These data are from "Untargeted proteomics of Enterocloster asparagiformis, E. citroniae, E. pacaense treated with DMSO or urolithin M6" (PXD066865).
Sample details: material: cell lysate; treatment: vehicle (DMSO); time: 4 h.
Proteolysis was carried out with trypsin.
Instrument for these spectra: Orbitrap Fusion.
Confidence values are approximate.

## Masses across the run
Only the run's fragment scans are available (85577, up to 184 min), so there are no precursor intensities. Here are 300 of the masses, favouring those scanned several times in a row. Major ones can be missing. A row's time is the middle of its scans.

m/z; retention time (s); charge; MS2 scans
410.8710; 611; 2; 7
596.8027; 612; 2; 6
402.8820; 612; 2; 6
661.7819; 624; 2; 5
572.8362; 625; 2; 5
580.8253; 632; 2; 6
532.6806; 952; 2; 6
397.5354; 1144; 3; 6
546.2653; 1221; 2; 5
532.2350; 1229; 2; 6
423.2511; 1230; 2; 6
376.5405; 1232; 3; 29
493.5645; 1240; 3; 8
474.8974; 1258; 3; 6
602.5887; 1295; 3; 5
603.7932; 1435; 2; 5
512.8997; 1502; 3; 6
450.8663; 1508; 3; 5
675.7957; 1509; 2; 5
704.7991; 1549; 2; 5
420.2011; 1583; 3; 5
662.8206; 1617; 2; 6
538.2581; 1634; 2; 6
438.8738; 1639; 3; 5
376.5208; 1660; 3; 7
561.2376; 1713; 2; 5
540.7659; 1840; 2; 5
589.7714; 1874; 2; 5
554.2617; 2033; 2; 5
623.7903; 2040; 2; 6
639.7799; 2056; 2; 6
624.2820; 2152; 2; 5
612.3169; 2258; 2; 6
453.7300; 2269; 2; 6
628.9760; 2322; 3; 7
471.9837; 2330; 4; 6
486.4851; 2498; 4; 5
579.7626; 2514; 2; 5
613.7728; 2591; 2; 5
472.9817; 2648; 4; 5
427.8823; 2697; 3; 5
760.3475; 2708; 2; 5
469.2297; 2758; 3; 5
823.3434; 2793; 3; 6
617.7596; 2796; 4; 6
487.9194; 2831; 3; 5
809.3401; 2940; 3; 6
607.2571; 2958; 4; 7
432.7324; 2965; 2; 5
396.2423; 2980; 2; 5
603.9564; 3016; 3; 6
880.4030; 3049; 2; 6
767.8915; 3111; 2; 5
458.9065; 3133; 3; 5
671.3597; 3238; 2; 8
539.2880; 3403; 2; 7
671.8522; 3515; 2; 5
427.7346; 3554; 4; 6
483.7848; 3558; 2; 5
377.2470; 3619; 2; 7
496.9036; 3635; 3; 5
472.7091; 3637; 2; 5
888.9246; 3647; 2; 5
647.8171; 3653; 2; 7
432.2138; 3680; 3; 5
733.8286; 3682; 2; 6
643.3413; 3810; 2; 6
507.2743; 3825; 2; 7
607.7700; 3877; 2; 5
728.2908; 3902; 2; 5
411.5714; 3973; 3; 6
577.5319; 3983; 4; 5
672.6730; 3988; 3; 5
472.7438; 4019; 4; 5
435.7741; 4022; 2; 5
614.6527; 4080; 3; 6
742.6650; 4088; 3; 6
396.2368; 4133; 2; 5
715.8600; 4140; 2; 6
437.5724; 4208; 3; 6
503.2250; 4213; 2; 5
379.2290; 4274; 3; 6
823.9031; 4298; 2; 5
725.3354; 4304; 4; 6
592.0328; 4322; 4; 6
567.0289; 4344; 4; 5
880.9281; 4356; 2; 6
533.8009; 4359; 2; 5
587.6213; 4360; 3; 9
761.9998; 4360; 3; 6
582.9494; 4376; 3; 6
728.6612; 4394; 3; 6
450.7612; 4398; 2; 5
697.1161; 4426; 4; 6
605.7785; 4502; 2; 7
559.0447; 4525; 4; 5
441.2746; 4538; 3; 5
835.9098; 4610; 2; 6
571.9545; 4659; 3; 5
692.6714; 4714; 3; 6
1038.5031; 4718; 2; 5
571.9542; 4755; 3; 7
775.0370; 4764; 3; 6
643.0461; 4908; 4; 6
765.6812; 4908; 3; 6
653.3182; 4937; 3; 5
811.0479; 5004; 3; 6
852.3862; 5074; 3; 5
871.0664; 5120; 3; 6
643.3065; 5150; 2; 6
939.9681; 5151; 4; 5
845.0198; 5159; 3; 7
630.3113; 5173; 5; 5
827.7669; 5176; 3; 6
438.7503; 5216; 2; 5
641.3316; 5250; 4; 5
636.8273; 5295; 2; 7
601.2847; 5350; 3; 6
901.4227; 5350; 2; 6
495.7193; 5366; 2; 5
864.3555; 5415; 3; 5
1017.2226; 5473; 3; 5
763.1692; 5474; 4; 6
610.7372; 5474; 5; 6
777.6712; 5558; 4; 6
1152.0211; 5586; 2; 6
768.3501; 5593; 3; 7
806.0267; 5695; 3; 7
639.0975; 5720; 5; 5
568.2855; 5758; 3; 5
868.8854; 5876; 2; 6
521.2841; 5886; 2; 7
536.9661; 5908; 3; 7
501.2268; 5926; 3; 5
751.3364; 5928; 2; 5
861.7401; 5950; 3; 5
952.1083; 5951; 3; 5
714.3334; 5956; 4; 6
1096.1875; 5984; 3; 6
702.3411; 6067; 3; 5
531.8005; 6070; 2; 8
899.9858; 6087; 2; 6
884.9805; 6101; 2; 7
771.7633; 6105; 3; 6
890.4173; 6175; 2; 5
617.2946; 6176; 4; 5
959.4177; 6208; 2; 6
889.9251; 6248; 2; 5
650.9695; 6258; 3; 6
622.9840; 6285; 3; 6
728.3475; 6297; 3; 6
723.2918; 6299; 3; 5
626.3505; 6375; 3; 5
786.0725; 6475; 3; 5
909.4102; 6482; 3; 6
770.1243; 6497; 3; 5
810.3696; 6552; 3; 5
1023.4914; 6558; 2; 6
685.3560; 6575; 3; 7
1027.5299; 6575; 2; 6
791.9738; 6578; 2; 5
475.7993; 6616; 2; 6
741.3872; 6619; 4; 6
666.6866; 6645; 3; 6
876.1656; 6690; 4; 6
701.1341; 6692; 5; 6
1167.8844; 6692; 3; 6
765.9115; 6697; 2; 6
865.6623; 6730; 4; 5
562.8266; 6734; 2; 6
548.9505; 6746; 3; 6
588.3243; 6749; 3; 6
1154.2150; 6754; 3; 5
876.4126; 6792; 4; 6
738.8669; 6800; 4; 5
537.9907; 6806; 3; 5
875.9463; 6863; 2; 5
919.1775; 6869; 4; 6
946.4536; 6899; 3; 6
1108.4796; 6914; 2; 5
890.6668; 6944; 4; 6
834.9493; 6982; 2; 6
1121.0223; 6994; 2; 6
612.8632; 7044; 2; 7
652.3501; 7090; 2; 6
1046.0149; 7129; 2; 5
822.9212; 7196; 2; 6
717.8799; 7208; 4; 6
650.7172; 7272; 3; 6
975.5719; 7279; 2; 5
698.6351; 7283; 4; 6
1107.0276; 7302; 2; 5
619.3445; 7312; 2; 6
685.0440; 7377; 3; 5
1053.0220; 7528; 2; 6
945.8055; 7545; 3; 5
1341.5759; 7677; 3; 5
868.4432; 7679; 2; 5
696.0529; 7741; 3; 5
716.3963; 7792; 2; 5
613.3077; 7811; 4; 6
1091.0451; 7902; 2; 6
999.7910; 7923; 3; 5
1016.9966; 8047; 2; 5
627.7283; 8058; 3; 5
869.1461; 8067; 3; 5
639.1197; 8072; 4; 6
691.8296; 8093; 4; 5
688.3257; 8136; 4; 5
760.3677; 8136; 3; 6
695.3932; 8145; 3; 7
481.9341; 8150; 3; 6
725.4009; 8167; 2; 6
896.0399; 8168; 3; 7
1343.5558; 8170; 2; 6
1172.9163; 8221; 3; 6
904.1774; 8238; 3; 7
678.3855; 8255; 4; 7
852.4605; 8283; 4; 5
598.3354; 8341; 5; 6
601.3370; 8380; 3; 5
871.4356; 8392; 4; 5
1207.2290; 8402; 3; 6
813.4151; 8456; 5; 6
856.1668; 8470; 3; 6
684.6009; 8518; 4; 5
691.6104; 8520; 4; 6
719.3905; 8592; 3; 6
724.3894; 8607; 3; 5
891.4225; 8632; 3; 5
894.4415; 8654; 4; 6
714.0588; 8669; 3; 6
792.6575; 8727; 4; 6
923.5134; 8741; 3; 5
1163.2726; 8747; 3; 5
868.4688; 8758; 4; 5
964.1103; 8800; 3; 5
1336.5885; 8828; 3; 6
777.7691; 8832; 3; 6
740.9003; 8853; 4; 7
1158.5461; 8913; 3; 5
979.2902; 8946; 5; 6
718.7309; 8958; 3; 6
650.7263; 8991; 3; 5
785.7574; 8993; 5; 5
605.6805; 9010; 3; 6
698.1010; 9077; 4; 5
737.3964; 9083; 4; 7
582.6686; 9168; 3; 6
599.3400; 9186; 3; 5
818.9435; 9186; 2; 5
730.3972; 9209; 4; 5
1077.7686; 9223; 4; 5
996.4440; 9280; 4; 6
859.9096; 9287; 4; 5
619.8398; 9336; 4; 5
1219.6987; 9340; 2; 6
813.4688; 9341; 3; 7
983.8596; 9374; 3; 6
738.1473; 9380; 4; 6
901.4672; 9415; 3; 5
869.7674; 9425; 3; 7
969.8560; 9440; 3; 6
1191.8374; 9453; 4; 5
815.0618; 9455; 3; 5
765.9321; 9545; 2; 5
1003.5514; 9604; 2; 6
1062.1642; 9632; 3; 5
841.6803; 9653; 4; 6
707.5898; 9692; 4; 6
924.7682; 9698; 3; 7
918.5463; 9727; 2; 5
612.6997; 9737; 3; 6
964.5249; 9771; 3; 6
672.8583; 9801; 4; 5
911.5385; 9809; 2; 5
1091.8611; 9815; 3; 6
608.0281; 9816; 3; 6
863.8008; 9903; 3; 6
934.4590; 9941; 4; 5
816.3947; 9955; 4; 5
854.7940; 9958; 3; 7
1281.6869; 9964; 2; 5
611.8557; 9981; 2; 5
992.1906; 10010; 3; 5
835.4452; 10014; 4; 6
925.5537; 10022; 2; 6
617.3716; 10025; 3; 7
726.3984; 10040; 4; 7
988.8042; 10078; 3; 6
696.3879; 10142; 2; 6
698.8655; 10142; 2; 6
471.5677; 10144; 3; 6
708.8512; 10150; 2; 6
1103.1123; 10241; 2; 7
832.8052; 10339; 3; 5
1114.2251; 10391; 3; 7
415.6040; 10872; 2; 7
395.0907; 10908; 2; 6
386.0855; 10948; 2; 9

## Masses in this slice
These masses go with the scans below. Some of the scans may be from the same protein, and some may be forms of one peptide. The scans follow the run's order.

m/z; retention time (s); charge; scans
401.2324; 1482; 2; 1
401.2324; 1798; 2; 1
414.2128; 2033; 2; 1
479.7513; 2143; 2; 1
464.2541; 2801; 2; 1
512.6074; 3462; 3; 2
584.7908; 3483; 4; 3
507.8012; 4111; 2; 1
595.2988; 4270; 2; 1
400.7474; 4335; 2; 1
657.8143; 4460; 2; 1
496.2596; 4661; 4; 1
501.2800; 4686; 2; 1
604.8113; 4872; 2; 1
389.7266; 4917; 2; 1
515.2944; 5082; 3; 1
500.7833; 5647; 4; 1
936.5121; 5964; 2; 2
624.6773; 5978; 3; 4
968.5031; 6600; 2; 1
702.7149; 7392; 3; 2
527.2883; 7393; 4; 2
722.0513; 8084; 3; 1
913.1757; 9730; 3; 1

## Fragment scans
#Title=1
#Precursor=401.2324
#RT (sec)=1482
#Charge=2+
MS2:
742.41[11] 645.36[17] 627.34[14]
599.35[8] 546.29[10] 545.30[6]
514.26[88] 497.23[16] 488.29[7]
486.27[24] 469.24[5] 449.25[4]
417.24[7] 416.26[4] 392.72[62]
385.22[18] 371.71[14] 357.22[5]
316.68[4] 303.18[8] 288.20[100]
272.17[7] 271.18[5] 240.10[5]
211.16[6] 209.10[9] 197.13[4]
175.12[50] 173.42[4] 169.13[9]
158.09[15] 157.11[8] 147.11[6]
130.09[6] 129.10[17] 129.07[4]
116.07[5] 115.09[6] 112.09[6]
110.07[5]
Likeliest peptide: QKGAEIR (confidence 0.98)
From: Mu transposase C-terminal domain-containing protein (WMQ36_28930, A0ABV1DF86, Enterocloster hominis)
Fragment annotation: 175.12 (y1), 288.20 (y2), 417.24 (y3), 545.30 (y5), 385.22 (b4), 514.26 (b5), 627.34 (b6), 157.11 (y1-18), 158.09 (y1-17), 271.18 (y2-17), 497.23 (b5-17), 357.22 (a4), 486.27 (a5), 599.35 (a6), 392.72 (precursor-17^2+), 129.07 (int(GA)), 112.09 (imm(R-17))

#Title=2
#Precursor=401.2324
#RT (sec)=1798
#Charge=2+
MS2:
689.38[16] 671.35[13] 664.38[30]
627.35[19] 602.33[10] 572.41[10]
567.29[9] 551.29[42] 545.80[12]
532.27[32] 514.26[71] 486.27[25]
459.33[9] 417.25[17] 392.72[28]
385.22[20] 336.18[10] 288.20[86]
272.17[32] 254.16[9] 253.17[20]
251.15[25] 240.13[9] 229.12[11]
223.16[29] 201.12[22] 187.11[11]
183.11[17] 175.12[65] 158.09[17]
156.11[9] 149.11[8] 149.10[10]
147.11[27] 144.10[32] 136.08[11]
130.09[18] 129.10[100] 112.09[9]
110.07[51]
The same precursor as scan 1, but 5 min later. Shared peaks include scan 1's b4, b5, b6, y1, y2 and y3.
Likeliest peptide: QKGAEIR (confidence 0.65)
From: Mu transposase C-terminal domain-containing protein (WMQ36_28930, A0ABV1DF86, Enterocloster hominis), if the peptide is right
Fragment annotation: 175.12 (y1), 288.20 (y2), 417.25 (y3), 385.22 (b4), 514.26 (b5), 627.35 (b6), 158.09 (y1-17), 240.13 (b2-17), 486.27 (a5), 392.72 (precursor-17^2+), 112.09 (imm(R-17))

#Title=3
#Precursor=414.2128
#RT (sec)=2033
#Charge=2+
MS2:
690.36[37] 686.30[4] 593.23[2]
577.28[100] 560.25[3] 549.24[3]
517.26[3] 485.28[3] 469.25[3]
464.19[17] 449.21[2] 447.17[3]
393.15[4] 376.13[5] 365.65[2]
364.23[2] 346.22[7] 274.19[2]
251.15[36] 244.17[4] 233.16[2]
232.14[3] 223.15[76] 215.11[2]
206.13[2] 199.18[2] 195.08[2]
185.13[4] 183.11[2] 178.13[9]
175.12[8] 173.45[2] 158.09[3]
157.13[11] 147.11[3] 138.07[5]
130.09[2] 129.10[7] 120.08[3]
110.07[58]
Likeliest peptide: HIIAC[+58.0055]GR (confidence 0.90)
From: PEP-utilizing enzyme, TIM barrel domain protein (CLOSTASPAR_03322, C0D233, [Clostridium] asparagiforme)
Fragment annotation: 175.12 (y1), 232.14 (y2), 393.15 (y3), 464.19 (y4), 577.28 (y5), 690.36 (y6), 251.15 (b2), 364.23 (b3), 158.09 (y1-17), 215.11 (y2-17), 376.13 (y3-17), 447.17 (y4-17), 560.25 (y5-17), 346.22 (b3-18), 223.15 (a2), 157.13 (int(IA-28)), 185.13 (int(IA)), 110.07 (imm(H))

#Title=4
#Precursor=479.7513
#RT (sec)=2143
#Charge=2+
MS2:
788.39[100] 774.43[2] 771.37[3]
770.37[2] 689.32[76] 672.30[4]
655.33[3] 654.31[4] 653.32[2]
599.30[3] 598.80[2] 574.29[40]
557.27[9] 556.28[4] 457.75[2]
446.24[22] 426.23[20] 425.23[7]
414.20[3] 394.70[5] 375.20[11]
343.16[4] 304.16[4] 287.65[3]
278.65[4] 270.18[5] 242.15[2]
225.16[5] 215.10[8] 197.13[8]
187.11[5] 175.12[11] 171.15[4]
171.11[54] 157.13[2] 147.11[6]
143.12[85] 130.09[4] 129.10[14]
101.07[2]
Likeliest peptide: AVVDQAAER (confidence 0.99)
From: 4-hydroxy-3-methylbut-2-en-1-yl diphosphate synthase (flavodoxin) (ispG, C0D0E8, [Clostridium] asparagiforme)
Fragment annotation: 175.12 (y1), 304.16 (y2), 375.20 (y3), 446.24 (y4), 574.29 (y5), 287.65 (y5^2+), 689.32 (y6), 788.39 (y7), 394.70 (y7^2+), 171.11 (b2), 270.18 (b3), 556.28 (y5-18), 557.27 (y5-17), 278.65 (y5-18^2+), 672.30 (y6-17), 770.37 (y7-18), 143.12 (a2), 187.11 (int(VD-28)), 215.10 (int(VD)), 343.16 (int(VDQ)), 414.20 (int(VDQA)), 101.07 (imm(Q))

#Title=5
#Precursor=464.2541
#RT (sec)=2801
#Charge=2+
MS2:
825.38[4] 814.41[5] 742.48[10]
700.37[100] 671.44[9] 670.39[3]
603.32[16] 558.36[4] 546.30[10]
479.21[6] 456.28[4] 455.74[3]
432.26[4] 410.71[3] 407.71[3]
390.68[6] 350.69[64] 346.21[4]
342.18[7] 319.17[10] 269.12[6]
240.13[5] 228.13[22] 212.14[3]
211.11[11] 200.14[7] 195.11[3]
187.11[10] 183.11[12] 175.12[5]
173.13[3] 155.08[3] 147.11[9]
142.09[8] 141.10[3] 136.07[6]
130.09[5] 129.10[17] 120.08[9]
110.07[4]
Likeliest peptide: INPGNIGSR (confidence 0.99)
From: 4-hydroxy-3-methylbut-2-en-1-yl diphosphate synthase (flavodoxin) (ispG, C0D0E8, [Clostridium] asparagiforme)
Fragment annotation: 175.12 (y1), 319.17 (y3), 432.26 (y4), 546.30 (y5), 603.32 (y6), 700.37 (y7), 350.69 (y7^2+), 814.41 (y8), 407.71 (y8^2+), 228.13 (b2), 342.18 (y7-17^2+), 211.11 (b2-17), 200.14 (a2), 455.74 (precursor-17^2+), 155.08 (int(PG)), 269.12 (int(NPG))

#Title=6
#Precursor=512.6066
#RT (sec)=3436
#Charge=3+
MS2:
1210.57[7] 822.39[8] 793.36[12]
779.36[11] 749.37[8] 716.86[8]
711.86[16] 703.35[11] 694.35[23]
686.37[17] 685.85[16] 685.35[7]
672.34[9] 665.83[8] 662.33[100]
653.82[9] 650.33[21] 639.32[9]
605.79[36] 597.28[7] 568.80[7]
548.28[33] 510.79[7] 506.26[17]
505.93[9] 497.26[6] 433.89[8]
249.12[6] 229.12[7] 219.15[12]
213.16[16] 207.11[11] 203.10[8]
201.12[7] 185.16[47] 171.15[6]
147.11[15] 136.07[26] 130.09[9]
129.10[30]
Likeliest peptide: no peptide assigned

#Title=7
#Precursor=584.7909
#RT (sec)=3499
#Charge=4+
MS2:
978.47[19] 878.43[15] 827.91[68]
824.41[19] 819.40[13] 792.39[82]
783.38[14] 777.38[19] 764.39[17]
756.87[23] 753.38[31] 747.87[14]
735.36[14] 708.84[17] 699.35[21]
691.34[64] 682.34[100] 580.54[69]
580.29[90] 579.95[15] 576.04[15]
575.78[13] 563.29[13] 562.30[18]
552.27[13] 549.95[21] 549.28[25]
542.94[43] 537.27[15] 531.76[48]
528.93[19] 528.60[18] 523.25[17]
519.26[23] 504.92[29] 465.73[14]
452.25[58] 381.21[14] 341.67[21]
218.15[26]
Likeliest peptide: no reliable match

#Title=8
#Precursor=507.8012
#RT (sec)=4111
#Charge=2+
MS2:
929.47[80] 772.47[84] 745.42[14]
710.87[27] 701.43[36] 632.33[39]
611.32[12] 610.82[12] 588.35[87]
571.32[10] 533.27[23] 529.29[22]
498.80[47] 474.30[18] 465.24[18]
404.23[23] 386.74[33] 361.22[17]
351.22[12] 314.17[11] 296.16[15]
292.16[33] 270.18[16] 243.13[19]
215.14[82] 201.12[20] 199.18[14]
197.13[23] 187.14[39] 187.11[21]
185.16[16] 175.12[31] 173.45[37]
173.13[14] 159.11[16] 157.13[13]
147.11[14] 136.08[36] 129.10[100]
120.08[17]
Likeliest peptide: EIALNIK(cm)R (confidence 0.75)
From: Small ribosomal subunit protein uS13 (rpsM, C0CVG2, [Clostridium] asparagiforme), if the peptide is right
Fragment annotation: 175.12 (y1), 361.22 (y2), 474.30 (y3), 588.35 (y4), 701.43 (y5), 351.22 (y5^2+), 772.47 (y6), 386.74 (y6^2+), 243.13 (b2), 314.17 (b3), 571.32 (y4-17), 296.16 (b3-18), 215.14 (a2), 498.80 (precursor-18^2+)

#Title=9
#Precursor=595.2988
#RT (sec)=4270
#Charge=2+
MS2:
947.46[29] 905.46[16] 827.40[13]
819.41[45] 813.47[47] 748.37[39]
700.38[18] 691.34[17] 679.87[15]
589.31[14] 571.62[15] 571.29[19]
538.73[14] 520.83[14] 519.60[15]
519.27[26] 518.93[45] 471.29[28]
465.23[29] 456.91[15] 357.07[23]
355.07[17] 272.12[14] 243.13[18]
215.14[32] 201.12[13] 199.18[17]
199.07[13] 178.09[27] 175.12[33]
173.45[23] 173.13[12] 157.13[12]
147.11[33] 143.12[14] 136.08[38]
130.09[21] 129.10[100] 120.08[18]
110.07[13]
Likeliest peptide: LEQAGC[+58.0055]EIIR (confidence 0.85)
From: 4-hydroxy-3-methylbut-2-en-1-yl diphosphate synthase (flavodoxin) (ispG, C0D0E8, [Clostridium] asparagiforme)
Fragment annotation: 175.12 (y1), 691.34 (y5), 748.37 (y6), 819.41 (y7), 947.46 (y8), 243.13 (b2), 465.23 (y8-18^2+), 215.14 (a2)

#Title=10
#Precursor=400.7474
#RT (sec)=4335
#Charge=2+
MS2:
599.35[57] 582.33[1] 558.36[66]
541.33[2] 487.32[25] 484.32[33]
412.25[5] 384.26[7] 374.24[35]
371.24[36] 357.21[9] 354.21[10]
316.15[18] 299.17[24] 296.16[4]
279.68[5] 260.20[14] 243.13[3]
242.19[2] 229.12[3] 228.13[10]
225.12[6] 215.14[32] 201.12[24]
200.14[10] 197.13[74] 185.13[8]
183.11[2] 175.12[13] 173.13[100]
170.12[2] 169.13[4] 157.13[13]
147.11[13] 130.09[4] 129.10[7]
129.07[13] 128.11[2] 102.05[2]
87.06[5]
Likeliest peptide: EIALNIK (confidence 0.90)
From: Small ribosomal subunit protein uS13 (rpsM, C0CVG2, [Clostridium] asparagiforme)
Fragment annotation: 147.11 (y1), 260.20 (y2), 374.24 (y3), 487.32 (y4), 558.36 (y5), 279.68 (y5^2+), 243.13 (b2), 129.10 (y1-18), 130.09 (y1-17), 242.19 (y2-18), 357.21 (y3-17), 541.33 (y5-17), 225.12 (b2-18), 296.16 (b3-18), 102.05 (a1), 215.14 (a2), 299.17 (int(ALN)), 412.25 (int(IALN)), 87.06 (imm(N))
Probably mixed in: SLDIPVR, charge 2, m/z 400.24; its peaks: 175.12 (y1), 201.12 (b2), 316.15 (b3), 371.24 (y3), 484.32 (y4), 599.35 (y5)

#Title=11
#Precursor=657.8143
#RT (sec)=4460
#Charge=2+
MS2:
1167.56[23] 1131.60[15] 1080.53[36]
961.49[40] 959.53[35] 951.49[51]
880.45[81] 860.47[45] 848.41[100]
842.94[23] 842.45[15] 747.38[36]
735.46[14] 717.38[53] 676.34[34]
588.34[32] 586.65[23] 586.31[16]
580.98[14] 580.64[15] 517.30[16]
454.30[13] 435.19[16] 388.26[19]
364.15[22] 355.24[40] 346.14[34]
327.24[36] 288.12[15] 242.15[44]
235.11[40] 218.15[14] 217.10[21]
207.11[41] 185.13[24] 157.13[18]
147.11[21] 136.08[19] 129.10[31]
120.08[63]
Likeliest peptide: FSEAYEAEGLAK (confidence 0.99)
From: Type I-C CRISPR-associated protein Cas7/Csd2 (cas7c, A0ABV1D5S0, Enterocloster hominis)
Fragment annotation: 147.11 (y1), 218.15 (y2), 388.26 (y4), 517.30 (y5), 588.34 (y6), 717.38 (y7), 880.45 (y8), 951.49 (y9), 1080.53 (y10), 1167.56 (y11), 235.11 (b2), 364.15 (b3), 435.19 (b4), 129.10 (y1-18), 217.10 (b2-18), 346.14 (b3-18), 207.11 (a2), 288.12 (int(SEA)), 120.08 (imm(F)), 136.08 (imm(Y))
Probably mixed in: IAGILPATESSEK, charge 2, m/z 658.36; its peaks: 185.13 (b2), 242.15 (b3), 355.24 (b4), 848.41 (y8), 961.49 (y9), 1131.60 (y11)

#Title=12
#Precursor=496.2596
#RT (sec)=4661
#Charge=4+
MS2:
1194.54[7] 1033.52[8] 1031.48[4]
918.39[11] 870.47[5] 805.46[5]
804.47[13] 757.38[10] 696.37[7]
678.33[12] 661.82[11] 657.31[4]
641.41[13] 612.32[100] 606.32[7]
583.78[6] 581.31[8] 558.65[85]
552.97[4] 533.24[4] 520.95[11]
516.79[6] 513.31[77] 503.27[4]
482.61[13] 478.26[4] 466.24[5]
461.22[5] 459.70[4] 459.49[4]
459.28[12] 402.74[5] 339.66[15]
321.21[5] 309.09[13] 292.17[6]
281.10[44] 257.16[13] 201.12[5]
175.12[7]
Likeliest peptide: FC[+58.0055]LDRKEDIYKPQLR (confidence 0.90)
From: PEP-utilizing enzyme, TIM barrel domain protein (CLOSTASPAR_03322, C0D233, [Clostridium] asparagiforme)
Fragment annotation: 175.12 (y1), 513.31 (y4), 257.16 (y4^2+), 641.41 (y5), 321.21 (y5^2+), 804.47 (y6), 402.74 (y6^2+), 459.28 (y7^2+), 516.79 (y8^2+), 581.31 (y9^2+), 482.61 (y11^3+), 520.95 (y12^3+), 558.65 (y13^3+), 612.32 (y14^3+), 459.49 (y14^4+), 309.09 (b2), 533.24 (b8^2+), 281.10 (a2), 292.17 (int(YK))

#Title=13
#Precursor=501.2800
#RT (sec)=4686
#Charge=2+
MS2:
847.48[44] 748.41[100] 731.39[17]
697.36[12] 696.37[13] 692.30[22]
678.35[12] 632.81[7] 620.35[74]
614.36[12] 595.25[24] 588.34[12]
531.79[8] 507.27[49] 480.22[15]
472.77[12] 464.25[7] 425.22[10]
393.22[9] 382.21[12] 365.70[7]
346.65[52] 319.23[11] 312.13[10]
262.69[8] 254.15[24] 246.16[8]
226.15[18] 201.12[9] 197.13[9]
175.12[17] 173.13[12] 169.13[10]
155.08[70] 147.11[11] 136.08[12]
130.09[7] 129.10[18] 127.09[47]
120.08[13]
Likeliest peptide: GPVQINFAR (confidence 0.99)
From: Type I-C CRISPR-associated protein Cas7/Csd2 (cas7c, A0ABV1D5S0, Enterocloster hominis)
Fragment annotation: 175.12 (y1), 246.16 (y2), 393.22 (y3), 507.27 (y4), 620.35 (y5), 748.41 (y6), 847.48 (y7), 472.77 (y8^2+), 155.08 (b2), 254.15 (b3), 382.21 (b4), 731.39 (y6-17), 464.25 (y8-17^2+), 127.09 (a2), 226.15 (a3), 169.13 (int(PV-28)), 197.13 (int(PV)), 120.08 (imm(F))

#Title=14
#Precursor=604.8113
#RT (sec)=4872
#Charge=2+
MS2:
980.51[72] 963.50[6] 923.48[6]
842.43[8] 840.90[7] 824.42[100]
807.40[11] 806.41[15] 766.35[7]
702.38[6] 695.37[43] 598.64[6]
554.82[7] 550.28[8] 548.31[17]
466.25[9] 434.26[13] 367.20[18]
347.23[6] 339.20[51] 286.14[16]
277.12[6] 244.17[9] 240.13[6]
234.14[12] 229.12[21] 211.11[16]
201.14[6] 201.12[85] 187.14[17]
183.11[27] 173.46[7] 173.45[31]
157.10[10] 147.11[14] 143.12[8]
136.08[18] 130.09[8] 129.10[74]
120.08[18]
Likeliest peptide: EVGVEFNSLSK (confidence 0.99)
From: Aminotransferase (CLOSTASPAR_02528, C0CZU9, [Clostridium] asparagiforme)
Fragment annotation: 147.11 (y1), 234.14 (y2), 347.23 (y3), 434.26 (y4), 548.31 (y5), 695.37 (y6), 824.42 (y7), 923.48 (y8), 980.51 (y9), 229.12 (b2), 286.14 (b3), 129.10 (y1-18), 130.09 (y1-17), 806.41 (y7-18), 211.11 (b2-18), 367.20 (b4-18), 201.12 (a2), 157.10 (int(VG)), 120.08 (imm(F))

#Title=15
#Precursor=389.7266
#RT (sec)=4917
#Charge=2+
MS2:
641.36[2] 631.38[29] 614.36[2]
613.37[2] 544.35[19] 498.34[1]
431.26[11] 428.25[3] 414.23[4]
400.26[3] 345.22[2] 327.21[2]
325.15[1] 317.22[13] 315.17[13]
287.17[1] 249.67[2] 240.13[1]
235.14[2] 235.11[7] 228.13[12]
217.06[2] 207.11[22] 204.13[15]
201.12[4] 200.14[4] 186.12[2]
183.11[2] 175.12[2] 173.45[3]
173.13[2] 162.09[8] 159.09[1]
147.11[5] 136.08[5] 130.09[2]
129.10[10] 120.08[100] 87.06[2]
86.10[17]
Likeliest peptide: FSLLNGK (confidence 0.80)
From: Prophage tail endopeptidase domain-containing protein (WMQ36_05855, A0ABV1D2C1, Enterocloster hominis), if the peptide is right
Fragment annotation: 147.11 (y1), 204.13 (y2), 431.26 (y4), 544.35 (y5), 631.38 (y6), 235.11 (b2), 129.10 (y1-18), 130.09 (y1-17), 186.12 (y2-18), 414.23 (y4-17), 613.37 (y6-18), 207.11 (a2), 173.13 (int(SL-28)), 183.11 (int(SL-18)), 200.14 (int(LN-28)), 201.12 (int(SL)), 228.13 (int(LN)), 428.25 (int(SLLN)), 86.10 (imm(L/I)), 87.06 (imm(N)), 120.08 (imm(F))

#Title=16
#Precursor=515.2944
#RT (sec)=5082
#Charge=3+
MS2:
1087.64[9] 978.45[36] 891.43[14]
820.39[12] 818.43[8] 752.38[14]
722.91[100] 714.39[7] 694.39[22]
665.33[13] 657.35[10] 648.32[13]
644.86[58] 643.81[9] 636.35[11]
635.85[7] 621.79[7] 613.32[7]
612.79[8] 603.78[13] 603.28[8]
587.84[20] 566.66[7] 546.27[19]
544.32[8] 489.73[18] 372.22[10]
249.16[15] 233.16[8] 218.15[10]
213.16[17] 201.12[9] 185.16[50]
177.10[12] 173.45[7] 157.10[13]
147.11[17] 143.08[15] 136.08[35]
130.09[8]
Likeliest peptide: VGVNSGSLEKEILAK (confidence 0.99)
From: 4-hydroxy-3-methylbut-2-en-1-yl diphosphate synthase (flavodoxin) (ispG, C0D0E8, [Clostridium] asparagiforme)
Fragment annotation: 147.11 (y1), 218.15 (y2), 1087.64 (y10), 544.32 (y10^2+), 587.84 (y11^2+), 644.86 (y12^2+), 694.39 (y13^2+), 722.91 (y14^2+), 157.10 (b2), 130.09 (y1-17), 201.12 (y2-17), 635.85 (y12-18^2+), 636.35 (y12-17^2+)

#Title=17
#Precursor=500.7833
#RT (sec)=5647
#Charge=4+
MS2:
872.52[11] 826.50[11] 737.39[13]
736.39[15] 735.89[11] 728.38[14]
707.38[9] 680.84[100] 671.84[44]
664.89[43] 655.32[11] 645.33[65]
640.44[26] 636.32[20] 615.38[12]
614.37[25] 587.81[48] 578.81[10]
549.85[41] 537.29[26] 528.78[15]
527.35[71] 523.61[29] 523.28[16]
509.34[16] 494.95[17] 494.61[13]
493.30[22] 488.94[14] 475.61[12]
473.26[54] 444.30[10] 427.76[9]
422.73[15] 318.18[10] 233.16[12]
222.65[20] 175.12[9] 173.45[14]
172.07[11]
Likeliest peptide: KLATIIADTQTVEGDLRR (confidence 0.99)
From: Small ribosomal subunit protein uS13 (rpsM, C0CVG2, [Clostridium] asparagiforme)
Fragment annotation: 175.12 (y1), 444.30 (y3), 222.65 (y3^2+), 422.73 (y7^2+), 473.26 (y8^2+), 537.29 (y9^2+), 587.81 (y10^2+), 645.33 (y11^2+), 680.84 (y12^2+), 737.39 (y13^2+), 527.35 (b5), 640.44 (b6), 826.50 (b8), 528.78 (y9-17^2+), 578.81 (y10-18^2+), 636.32 (y11-18^2+), 671.84 (y12-18^2+), 509.34 (b5-18)

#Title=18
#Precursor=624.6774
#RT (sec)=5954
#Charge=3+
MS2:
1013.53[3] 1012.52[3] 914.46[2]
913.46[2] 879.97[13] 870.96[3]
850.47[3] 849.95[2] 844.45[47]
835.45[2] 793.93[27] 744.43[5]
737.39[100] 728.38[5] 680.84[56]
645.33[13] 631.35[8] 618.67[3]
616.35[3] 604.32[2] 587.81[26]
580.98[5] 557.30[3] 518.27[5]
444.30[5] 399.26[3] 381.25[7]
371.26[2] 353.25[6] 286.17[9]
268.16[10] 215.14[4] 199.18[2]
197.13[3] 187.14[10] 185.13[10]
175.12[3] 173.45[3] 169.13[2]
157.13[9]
Relative to scan 17, the neutral mass is about 128.09 Da lighter. The peaks in common include that scan's y1, y3, y10^2+, y11^2+, y12^2+ and y13^2+. Moved by the same mass: that scan's b5 to 399.26 (b4 here).
Likeliest peptide: LATIIADTQTVEGDLRR (confidence 0.98)
From: Small ribosomal subunit protein uS13 (rpsM, C0CVG2, [Clostridium] asparagiforme)
Fragment annotation: 175.12 (y1), 444.30 (y3), 616.35 (y5), 587.81 (y10^2+), 645.33 (y11^2+), 680.84 (y12^2+), 737.39 (y13^2+), 793.93 (y14^2+), 879.97 (y16^2+), 185.13 (b2), 286.17 (b3), 399.26 (b4), 835.45 (y15-18^2+), 870.96 (y16-18^2+), 268.16 (b3-18), 381.25 (b4-18), 157.13 (a2), 371.26 (a4), 618.67 (precursor-18^3+), 187.14 (int(TI-28)), 197.13 (int(TI-18)), 215.14 (int(TI))
Probably mixed in: VAAELKDGEVLLLQNTR, charge 3, m/z 623.69; its peaks: 518.27 (y4), 631.35 (y5), 744.43 (y6), 913.46 (b9), 1012.52 (b10)

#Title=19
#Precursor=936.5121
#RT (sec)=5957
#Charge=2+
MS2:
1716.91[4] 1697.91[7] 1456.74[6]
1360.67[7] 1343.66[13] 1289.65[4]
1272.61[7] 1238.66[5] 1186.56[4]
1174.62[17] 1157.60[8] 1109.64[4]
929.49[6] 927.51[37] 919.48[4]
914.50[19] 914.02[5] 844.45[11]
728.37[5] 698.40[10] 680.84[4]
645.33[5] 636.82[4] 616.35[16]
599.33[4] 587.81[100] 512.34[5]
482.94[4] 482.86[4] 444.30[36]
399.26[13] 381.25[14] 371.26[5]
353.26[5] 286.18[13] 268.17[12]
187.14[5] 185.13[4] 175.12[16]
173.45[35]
Same neutral mass as scan 18, in a different charge state and at about the same time. The peaks in common include scan 18's b3, b4, y1, y3, y5, y10^2+, y11^2+ and y12^2+.
Likeliest peptide: LATIIADTQTVEGDLRR (confidence 0.99)
From: Small ribosomal subunit protein uS13 (rpsM, C0CVG2, [Clostridium] asparagiforme)
Fragment annotation: 175.12 (y1), 444.30 (y3), 616.35 (y5), 844.45 (y7), 1174.62 (y10), 587.81 (y10^2+), 1289.65 (y11), 645.33 (y11^2+), 1360.67 (y12), 680.84 (y12^2+), 185.13 (b2), 286.18 (b3), 399.26 (b4), 512.34 (b5), 698.40 (b7), 927.51 (b9), 1697.91 (b16), 599.33 (y5-17), 728.37 (y6-17), 1157.60 (y10-17), 1272.61 (y11-17), 1343.66 (y12-17), 1456.74 (y13-17), 268.17 (b3-18), 381.25 (b4-18), 1109.64 (b11-18), 1238.66 (b12-18), 371.26 (a4)

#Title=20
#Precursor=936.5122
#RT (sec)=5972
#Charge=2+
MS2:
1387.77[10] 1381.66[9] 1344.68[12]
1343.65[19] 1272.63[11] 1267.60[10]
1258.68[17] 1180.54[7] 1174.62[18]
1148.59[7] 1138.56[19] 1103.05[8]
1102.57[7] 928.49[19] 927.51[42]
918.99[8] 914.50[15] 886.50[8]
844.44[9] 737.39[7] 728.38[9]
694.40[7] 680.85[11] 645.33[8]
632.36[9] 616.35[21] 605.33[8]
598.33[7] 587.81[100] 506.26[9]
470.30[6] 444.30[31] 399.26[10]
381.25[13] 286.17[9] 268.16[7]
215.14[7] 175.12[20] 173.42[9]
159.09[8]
The same precursor as scan 19 and at about the same time. The peaks in common include that scan's b9, y1, y3, y5, y10, y10^2+, y11^2+ and y12^2+.
Likeliest peptide: LATIIADTQTVEGDLRR (confidence 0.99)
From: Small ribosomal subunit protein uS13 (rpsM, C0CVG2, [Clostridium] asparagiforme)
Fragment annotation: 175.12 (y1), 444.30 (y3), 616.35 (y5), 1174.62 (y10), 587.81 (y10^2+), 645.33 (y11^2+), 680.85 (y12^2+), 737.39 (y13^2+), 844.44 (y15^2+), 286.17 (b3), 399.26 (b4), 927.51 (b9), 598.33 (y5-18), 728.38 (y6-17), 928.49 (y8-17), 1272.63 (y11-17), 1343.65 (y12-17), 268.16 (b3-18), 381.25 (b4-18), 215.14 (int(TI))

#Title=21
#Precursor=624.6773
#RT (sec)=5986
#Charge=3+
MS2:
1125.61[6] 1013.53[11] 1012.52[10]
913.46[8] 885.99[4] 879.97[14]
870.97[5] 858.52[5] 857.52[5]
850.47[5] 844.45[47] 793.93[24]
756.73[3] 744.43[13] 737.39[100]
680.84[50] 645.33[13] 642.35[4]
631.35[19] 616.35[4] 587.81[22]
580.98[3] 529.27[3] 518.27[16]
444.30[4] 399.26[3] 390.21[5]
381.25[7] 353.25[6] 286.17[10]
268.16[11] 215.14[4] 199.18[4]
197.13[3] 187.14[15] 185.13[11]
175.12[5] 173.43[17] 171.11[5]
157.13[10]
The same neutral mass as scan 20, at another charge and at about the same time. The peaks in common include scan 20's b4, y1, y3, y5, y10^2+, y11^2+, y12^2+ and y13^2+.
Likeliest peptide: LATIIADTQTVEGDLRR (confidence 0.98)
From: Small ribosomal subunit protein uS13 (rpsM, C0CVG2, [Clostridium] asparagiforme)
Fragment annotation: 175.12 (y1), 444.30 (y3), 616.35 (y5), 587.81 (y10^2+), 645.33 (y11^2+), 680.84 (y12^2+), 737.39 (y13^2+), 793.93 (y14^2+), 879.97 (y16^2+), 185.13 (b2), 286.17 (b3), 399.26 (b4), 870.97 (y16-18^2+), 268.16 (b3-18), 381.25 (b4-18), 157.13 (a2), 187.14 (int(TI-28)), 197.13 (int(TI-18)), 215.14 (int(TI))
Probably mixed in: VAAELKDGEVLLLQNTR, charge 3, m/z 623.69; its peaks: 171.11 (b2), 390.21 (y3), 518.27 (y4), 631.35 (y5), 744.43 (y6), 857.52 (y7), 913.46 (b9), 1012.52 (b10), 1125.61 (b11)

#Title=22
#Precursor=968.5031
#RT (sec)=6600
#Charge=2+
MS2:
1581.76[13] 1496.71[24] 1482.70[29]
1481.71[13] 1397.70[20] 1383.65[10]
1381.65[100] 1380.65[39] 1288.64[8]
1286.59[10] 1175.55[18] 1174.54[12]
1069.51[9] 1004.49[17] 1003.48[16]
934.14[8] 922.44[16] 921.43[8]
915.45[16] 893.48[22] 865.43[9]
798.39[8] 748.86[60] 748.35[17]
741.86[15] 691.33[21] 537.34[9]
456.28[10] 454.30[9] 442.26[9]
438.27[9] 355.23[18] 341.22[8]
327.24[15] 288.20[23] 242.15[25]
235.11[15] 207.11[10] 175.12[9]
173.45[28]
Likeliest peptide: AGLIVTPGSAFGPSGEGYVR isolated at M+1 (confidence 0.90)
From: Aminotransferase (CLOSTASPAR_02528, C0CZU9, [Clostridium] asparagiforme)
Fragment annotation: 175.12 (y1), 921.43 (y9), 1380.65 (y14), 1481.71 (y15), 242.15 (b3), 355.23 (b4), 454.30 (b5), 537.34 (b6-18), 327.24 (a4), 922.44 (y9 isotope), 1381.65 (y14 isotope), 1482.70 (y15 isotope)

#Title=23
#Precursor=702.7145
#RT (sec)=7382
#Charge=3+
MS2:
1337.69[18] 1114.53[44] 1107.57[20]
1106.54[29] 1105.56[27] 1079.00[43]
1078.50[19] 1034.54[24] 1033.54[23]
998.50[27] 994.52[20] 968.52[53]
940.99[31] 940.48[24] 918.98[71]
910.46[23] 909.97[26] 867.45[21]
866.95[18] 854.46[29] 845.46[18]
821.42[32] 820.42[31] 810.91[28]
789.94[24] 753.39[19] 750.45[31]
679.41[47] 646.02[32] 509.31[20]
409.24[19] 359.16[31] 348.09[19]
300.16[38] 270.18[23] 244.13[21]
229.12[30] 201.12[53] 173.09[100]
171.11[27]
Likeliest peptide: GLVEELKTELDEAGIAYKK (confidence 0.99)
From: PEP-utilizing enzyme, TIM barrel domain protein (CLOSTASPAR_03322, C0D233, [Clostridium] asparagiforme)
Fragment annotation: 509.31 (y4), 679.41 (y6), 750.45 (y7), 994.52 (y9), 1337.69 (y12), 789.94 (y14^2+), 854.46 (y15^2+), 918.98 (y16^2+), 968.52 (y17^2+), 646.02 (y17^3+), 171.11 (b2), 270.18 (b3), 845.46 (y15-18^2+), 909.97 (y16-18^2+), 910.46 (y16-17^2+)

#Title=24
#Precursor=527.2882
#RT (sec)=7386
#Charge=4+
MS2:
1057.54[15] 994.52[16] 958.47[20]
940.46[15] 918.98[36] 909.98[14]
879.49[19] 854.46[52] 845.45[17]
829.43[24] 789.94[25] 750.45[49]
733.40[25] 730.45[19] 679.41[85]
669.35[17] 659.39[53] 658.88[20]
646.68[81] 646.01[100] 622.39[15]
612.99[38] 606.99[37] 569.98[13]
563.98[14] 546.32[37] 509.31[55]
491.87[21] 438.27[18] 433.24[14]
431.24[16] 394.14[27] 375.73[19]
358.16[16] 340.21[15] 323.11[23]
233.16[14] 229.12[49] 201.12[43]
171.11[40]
Same neutral mass as scan 23, at another charge and at about the same time. Shared peaks include scan 23's y4, y6, y7, y9, y14^2+, y15^2+, y16^2+ and y17^3+.
Likeliest peptide: GLVEELKTELDEAGIAYKK (confidence 0.99)
From: PEP-utilizing enzyme, TIM barrel domain protein (CLOSTASPAR_03322, C0D233, [Clostridium] asparagiforme)
Fragment annotation: 438.27 (y3), 509.31 (y4), 622.39 (y5), 679.41 (y6), 340.21 (y6^2+), 750.45 (y7), 375.73 (y7^2+), 879.49 (y8), 994.52 (y9), 669.35 (y12^2+), 733.40 (y13^2+), 789.94 (y14^2+), 854.46 (y15^2+), 569.98 (y15^3+), 918.98 (y16^2+), 612.99 (y16^3+), 646.01 (y17^3+), 171.11 (b2), 431.24 (y8-18^2+), 845.45 (y15-18^2+), 909.98 (y16-18^2+), 201.12 (int(VE-28)), 229.12 (int(VE)), 358.16 (int(VEE))

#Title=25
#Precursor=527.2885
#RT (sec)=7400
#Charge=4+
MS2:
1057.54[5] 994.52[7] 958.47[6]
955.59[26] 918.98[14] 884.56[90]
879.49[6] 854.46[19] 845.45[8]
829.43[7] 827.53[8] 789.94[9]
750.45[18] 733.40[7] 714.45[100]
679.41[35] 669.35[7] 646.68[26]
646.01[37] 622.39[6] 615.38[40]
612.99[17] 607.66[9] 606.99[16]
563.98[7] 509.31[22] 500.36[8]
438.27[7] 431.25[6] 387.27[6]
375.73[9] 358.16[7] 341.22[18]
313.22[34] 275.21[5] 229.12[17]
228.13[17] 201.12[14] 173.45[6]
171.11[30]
The same precursor as scan 24 and at about the same time. Shared peaks include scan 24's y9, y12^2+, y13^2+, y14^2+, y15^2+, y16^2+, y16^3+ and y17^3+.
Likeliest peptide: GLVEELKTELDEAGIAYKK (confidence 0.99)
From: PEP-utilizing enzyme, TIM barrel domain protein (CLOSTASPAR_03322, C0D233, [Clostridium] asparagiforme)
Fragment annotation: 275.21 (y2), 438.27 (y3), 509.31 (y4), 622.39 (y5), 679.41 (y6), 750.45 (y7), 375.73 (y7^2+), 879.49 (y8), 994.52 (y9), 669.35 (y12^2+), 733.40 (y13^2+), 789.94 (y14^2+), 854.46 (y15^2+), 918.98 (y16^2+), 612.99 (y16^3+), 646.01 (y17^3+), 171.11 (b2), 431.25 (y8-18^2+), 845.45 (y15-18^2+), 358.16 (int(VEE))

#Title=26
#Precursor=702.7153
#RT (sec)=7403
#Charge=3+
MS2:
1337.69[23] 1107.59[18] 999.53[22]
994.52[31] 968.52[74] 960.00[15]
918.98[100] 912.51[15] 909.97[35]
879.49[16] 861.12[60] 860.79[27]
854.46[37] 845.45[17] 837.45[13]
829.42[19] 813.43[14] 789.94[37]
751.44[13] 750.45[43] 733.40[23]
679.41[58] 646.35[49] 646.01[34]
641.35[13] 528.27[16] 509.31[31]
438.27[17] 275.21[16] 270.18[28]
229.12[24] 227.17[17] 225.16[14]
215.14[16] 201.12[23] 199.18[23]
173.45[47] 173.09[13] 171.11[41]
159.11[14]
The same neutral mass as scan 24, in a different charge state and at about the same time. Shared peaks include scan 24's y7, y8, y9, y13^2+, y14^2+, y15^2+, y16^2+ and y17^3+.
Likeliest peptide: GLVEELKTELDEAGIAYKK (confidence 0.99)
From: PEP-utilizing enzyme, TIM barrel domain protein (CLOSTASPAR_03322, C0D233, [Clostridium] asparagiforme)
Fragment annotation: 275.21 (y2), 438.27 (y3), 509.31 (y4), 679.41 (y6), 750.45 (y7), 879.49 (y8), 994.52 (y9), 1107.59 (y10), 1337.69 (y12), 733.40 (y13^2+), 789.94 (y14^2+), 854.46 (y15^2+), 918.98 (y16^2+), 968.52 (y17^2+), 646.01 (y17^3+), 171.11 (b2), 270.18 (b3), 528.27 (b5), 641.35 (b6), 999.53 (b9), 845.45 (y15-18^2+), 909.97 (y16-18^2+), 960.00 (y17-17^2+), 751.44 (b7-18), 201.12 (int(VE-28)), 229.12 (int(VE)), 646.35 (y17^3+ isotope)

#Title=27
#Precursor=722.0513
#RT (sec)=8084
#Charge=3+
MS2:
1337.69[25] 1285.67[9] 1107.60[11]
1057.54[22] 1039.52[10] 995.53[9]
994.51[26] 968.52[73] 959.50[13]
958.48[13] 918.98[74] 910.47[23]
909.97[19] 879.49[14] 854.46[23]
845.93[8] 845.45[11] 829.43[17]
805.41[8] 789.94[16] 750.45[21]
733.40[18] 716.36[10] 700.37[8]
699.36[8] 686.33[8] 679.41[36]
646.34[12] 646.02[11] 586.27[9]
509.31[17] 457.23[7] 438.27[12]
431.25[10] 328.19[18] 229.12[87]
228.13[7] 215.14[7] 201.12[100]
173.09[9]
Likeliest peptide: no confident match

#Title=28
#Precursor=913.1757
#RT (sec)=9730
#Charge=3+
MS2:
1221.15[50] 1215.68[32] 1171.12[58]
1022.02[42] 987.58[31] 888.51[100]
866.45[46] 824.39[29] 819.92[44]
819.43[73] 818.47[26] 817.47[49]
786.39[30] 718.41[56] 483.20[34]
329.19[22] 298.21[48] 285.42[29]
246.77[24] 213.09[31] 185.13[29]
Likeliest peptide: LALVQDEDAIRQAVDLVAVSGILSGGK (confidence 0.90)
From: Aminotransferase (CLOSTASPAR_02528, C0CZU9, [Clostridium] asparagiforme)
Fragment annotation: 718.41 (y8), 817.47 (y9), 888.51 (y10), 987.58 (y11), 1215.68 (y13), 1171.12 (y23^2+), 185.13 (b2), 298.21 (b3), 819.43 (b15^2+)

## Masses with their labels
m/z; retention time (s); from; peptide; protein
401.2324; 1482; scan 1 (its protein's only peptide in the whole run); QKGAEIR; Mu transposase C-terminal domain-containing protein (A0ABV1DF86) (rests on one peptide)
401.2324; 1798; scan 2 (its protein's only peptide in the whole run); QKGAEIR (uncertain); Mu transposase C-terminal domain-containing protein (A0ABV1DF86), if the peptide is right (rests on one peptide)
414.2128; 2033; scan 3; HIIAC[+58.0055]GR; PEP-utilizing enzyme, TIM barrel domain protein (C0D233)
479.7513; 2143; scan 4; AVVDQAAER; ispG
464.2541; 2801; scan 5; INPGNIGSR; ispG
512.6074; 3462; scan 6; unknown; -
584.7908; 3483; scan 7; unknown; -
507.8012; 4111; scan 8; EIALNIK(cm)R (uncertain); rpsM, if the peptide is right
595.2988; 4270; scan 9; LEQAGC[+58.0055]EIIR; ispG
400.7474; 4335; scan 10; EIALNIK; rpsM
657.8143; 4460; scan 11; FSEAYEAEGLAK; cas7c
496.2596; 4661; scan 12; FC[+58.0055]LDRKEDIYKPQLR; PEP-utilizing enzyme, TIM barrel domain protein (C0D233)
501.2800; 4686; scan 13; GPVQINFAR; cas7c
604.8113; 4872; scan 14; EVGVEFNSLSK; Aminotransferase (C0CZU9)
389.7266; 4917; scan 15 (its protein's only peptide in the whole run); FSLLNGK (uncertain); Prophage tail endopeptidase domain-containing protein (A0ABV1D2C1), if the peptide is right (rests on one peptide)
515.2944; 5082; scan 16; VGVNSGSLEKEILAK; ispG
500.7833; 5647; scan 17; KLATIIADTQTVEGDLRR; rpsM
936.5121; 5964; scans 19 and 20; LATIIADTQTVEGDLRR; rpsM
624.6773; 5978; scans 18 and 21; LATIIADTQTVEGDLRR; rpsM
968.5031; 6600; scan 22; AGLIVTPGSAFGPSGEGYVR isolated at M+1; Aminotransferase (C0CZU9)
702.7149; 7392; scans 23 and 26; GLVEELKTELDEAGIAYKK; PEP-utilizing enzyme, TIM barrel domain protein (C0D233)
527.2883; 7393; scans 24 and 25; GLVEELKTELDEAGIAYKK; PEP-utilizing enzyme, TIM barrel domain protein (C0D233)
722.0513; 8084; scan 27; unknown; -
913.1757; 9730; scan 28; LALVQDEDAIRQAVDLVAVSGILSGGK; Aminotransferase (C0CZU9)

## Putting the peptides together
- Scans 3, 12, 23, 24, 25 and 26: 3 peptides of PEP-utilizing enzyme, TIM barrel domain protein (CLOSTASPAR_03322, C0D233, [Clostridium] asparagiforme). These scans cover residues 34-48, 77-95 and 160-166 of its 247 residues.
- Scans 4, 5, 9 and 16: 4 peptides of 4-hydroxy-3-methylbut-2-en-1-yl diphosphate synthase (flavodoxin) (ispG, C0D0E8, [Clostridium] asparagiforme). These scans cover residues 45-54, 101-109, 114-122 and 128-142 of its 357 residues.
- Scans 10, 17, 18, 19, 20 and 21: 3 peptides of Small ribosomal subunit protein uS13 (rpsM, C0CVG2, [Clostridium] asparagiforme). These scans cover residues 55-79 of its 122 residues. Scan 8 may belong here too.
- Scans 11 and 13: 2 peptides of Type I-C CRISPR-associated protein Cas7/Csd2 (cas7c, A0ABV1D5S0, Enterocloster hominis). These scans cover residues 78-89 and 132-140 of its 285 residues.
- Scans 14, 22 and 28: 3 peptides of Aminotransferase (CLOSTASPAR_02528, C0CZU9, [Clostridium] asparagiforme). These scans cover residues 227-237 and 345-391 of its 396 residues.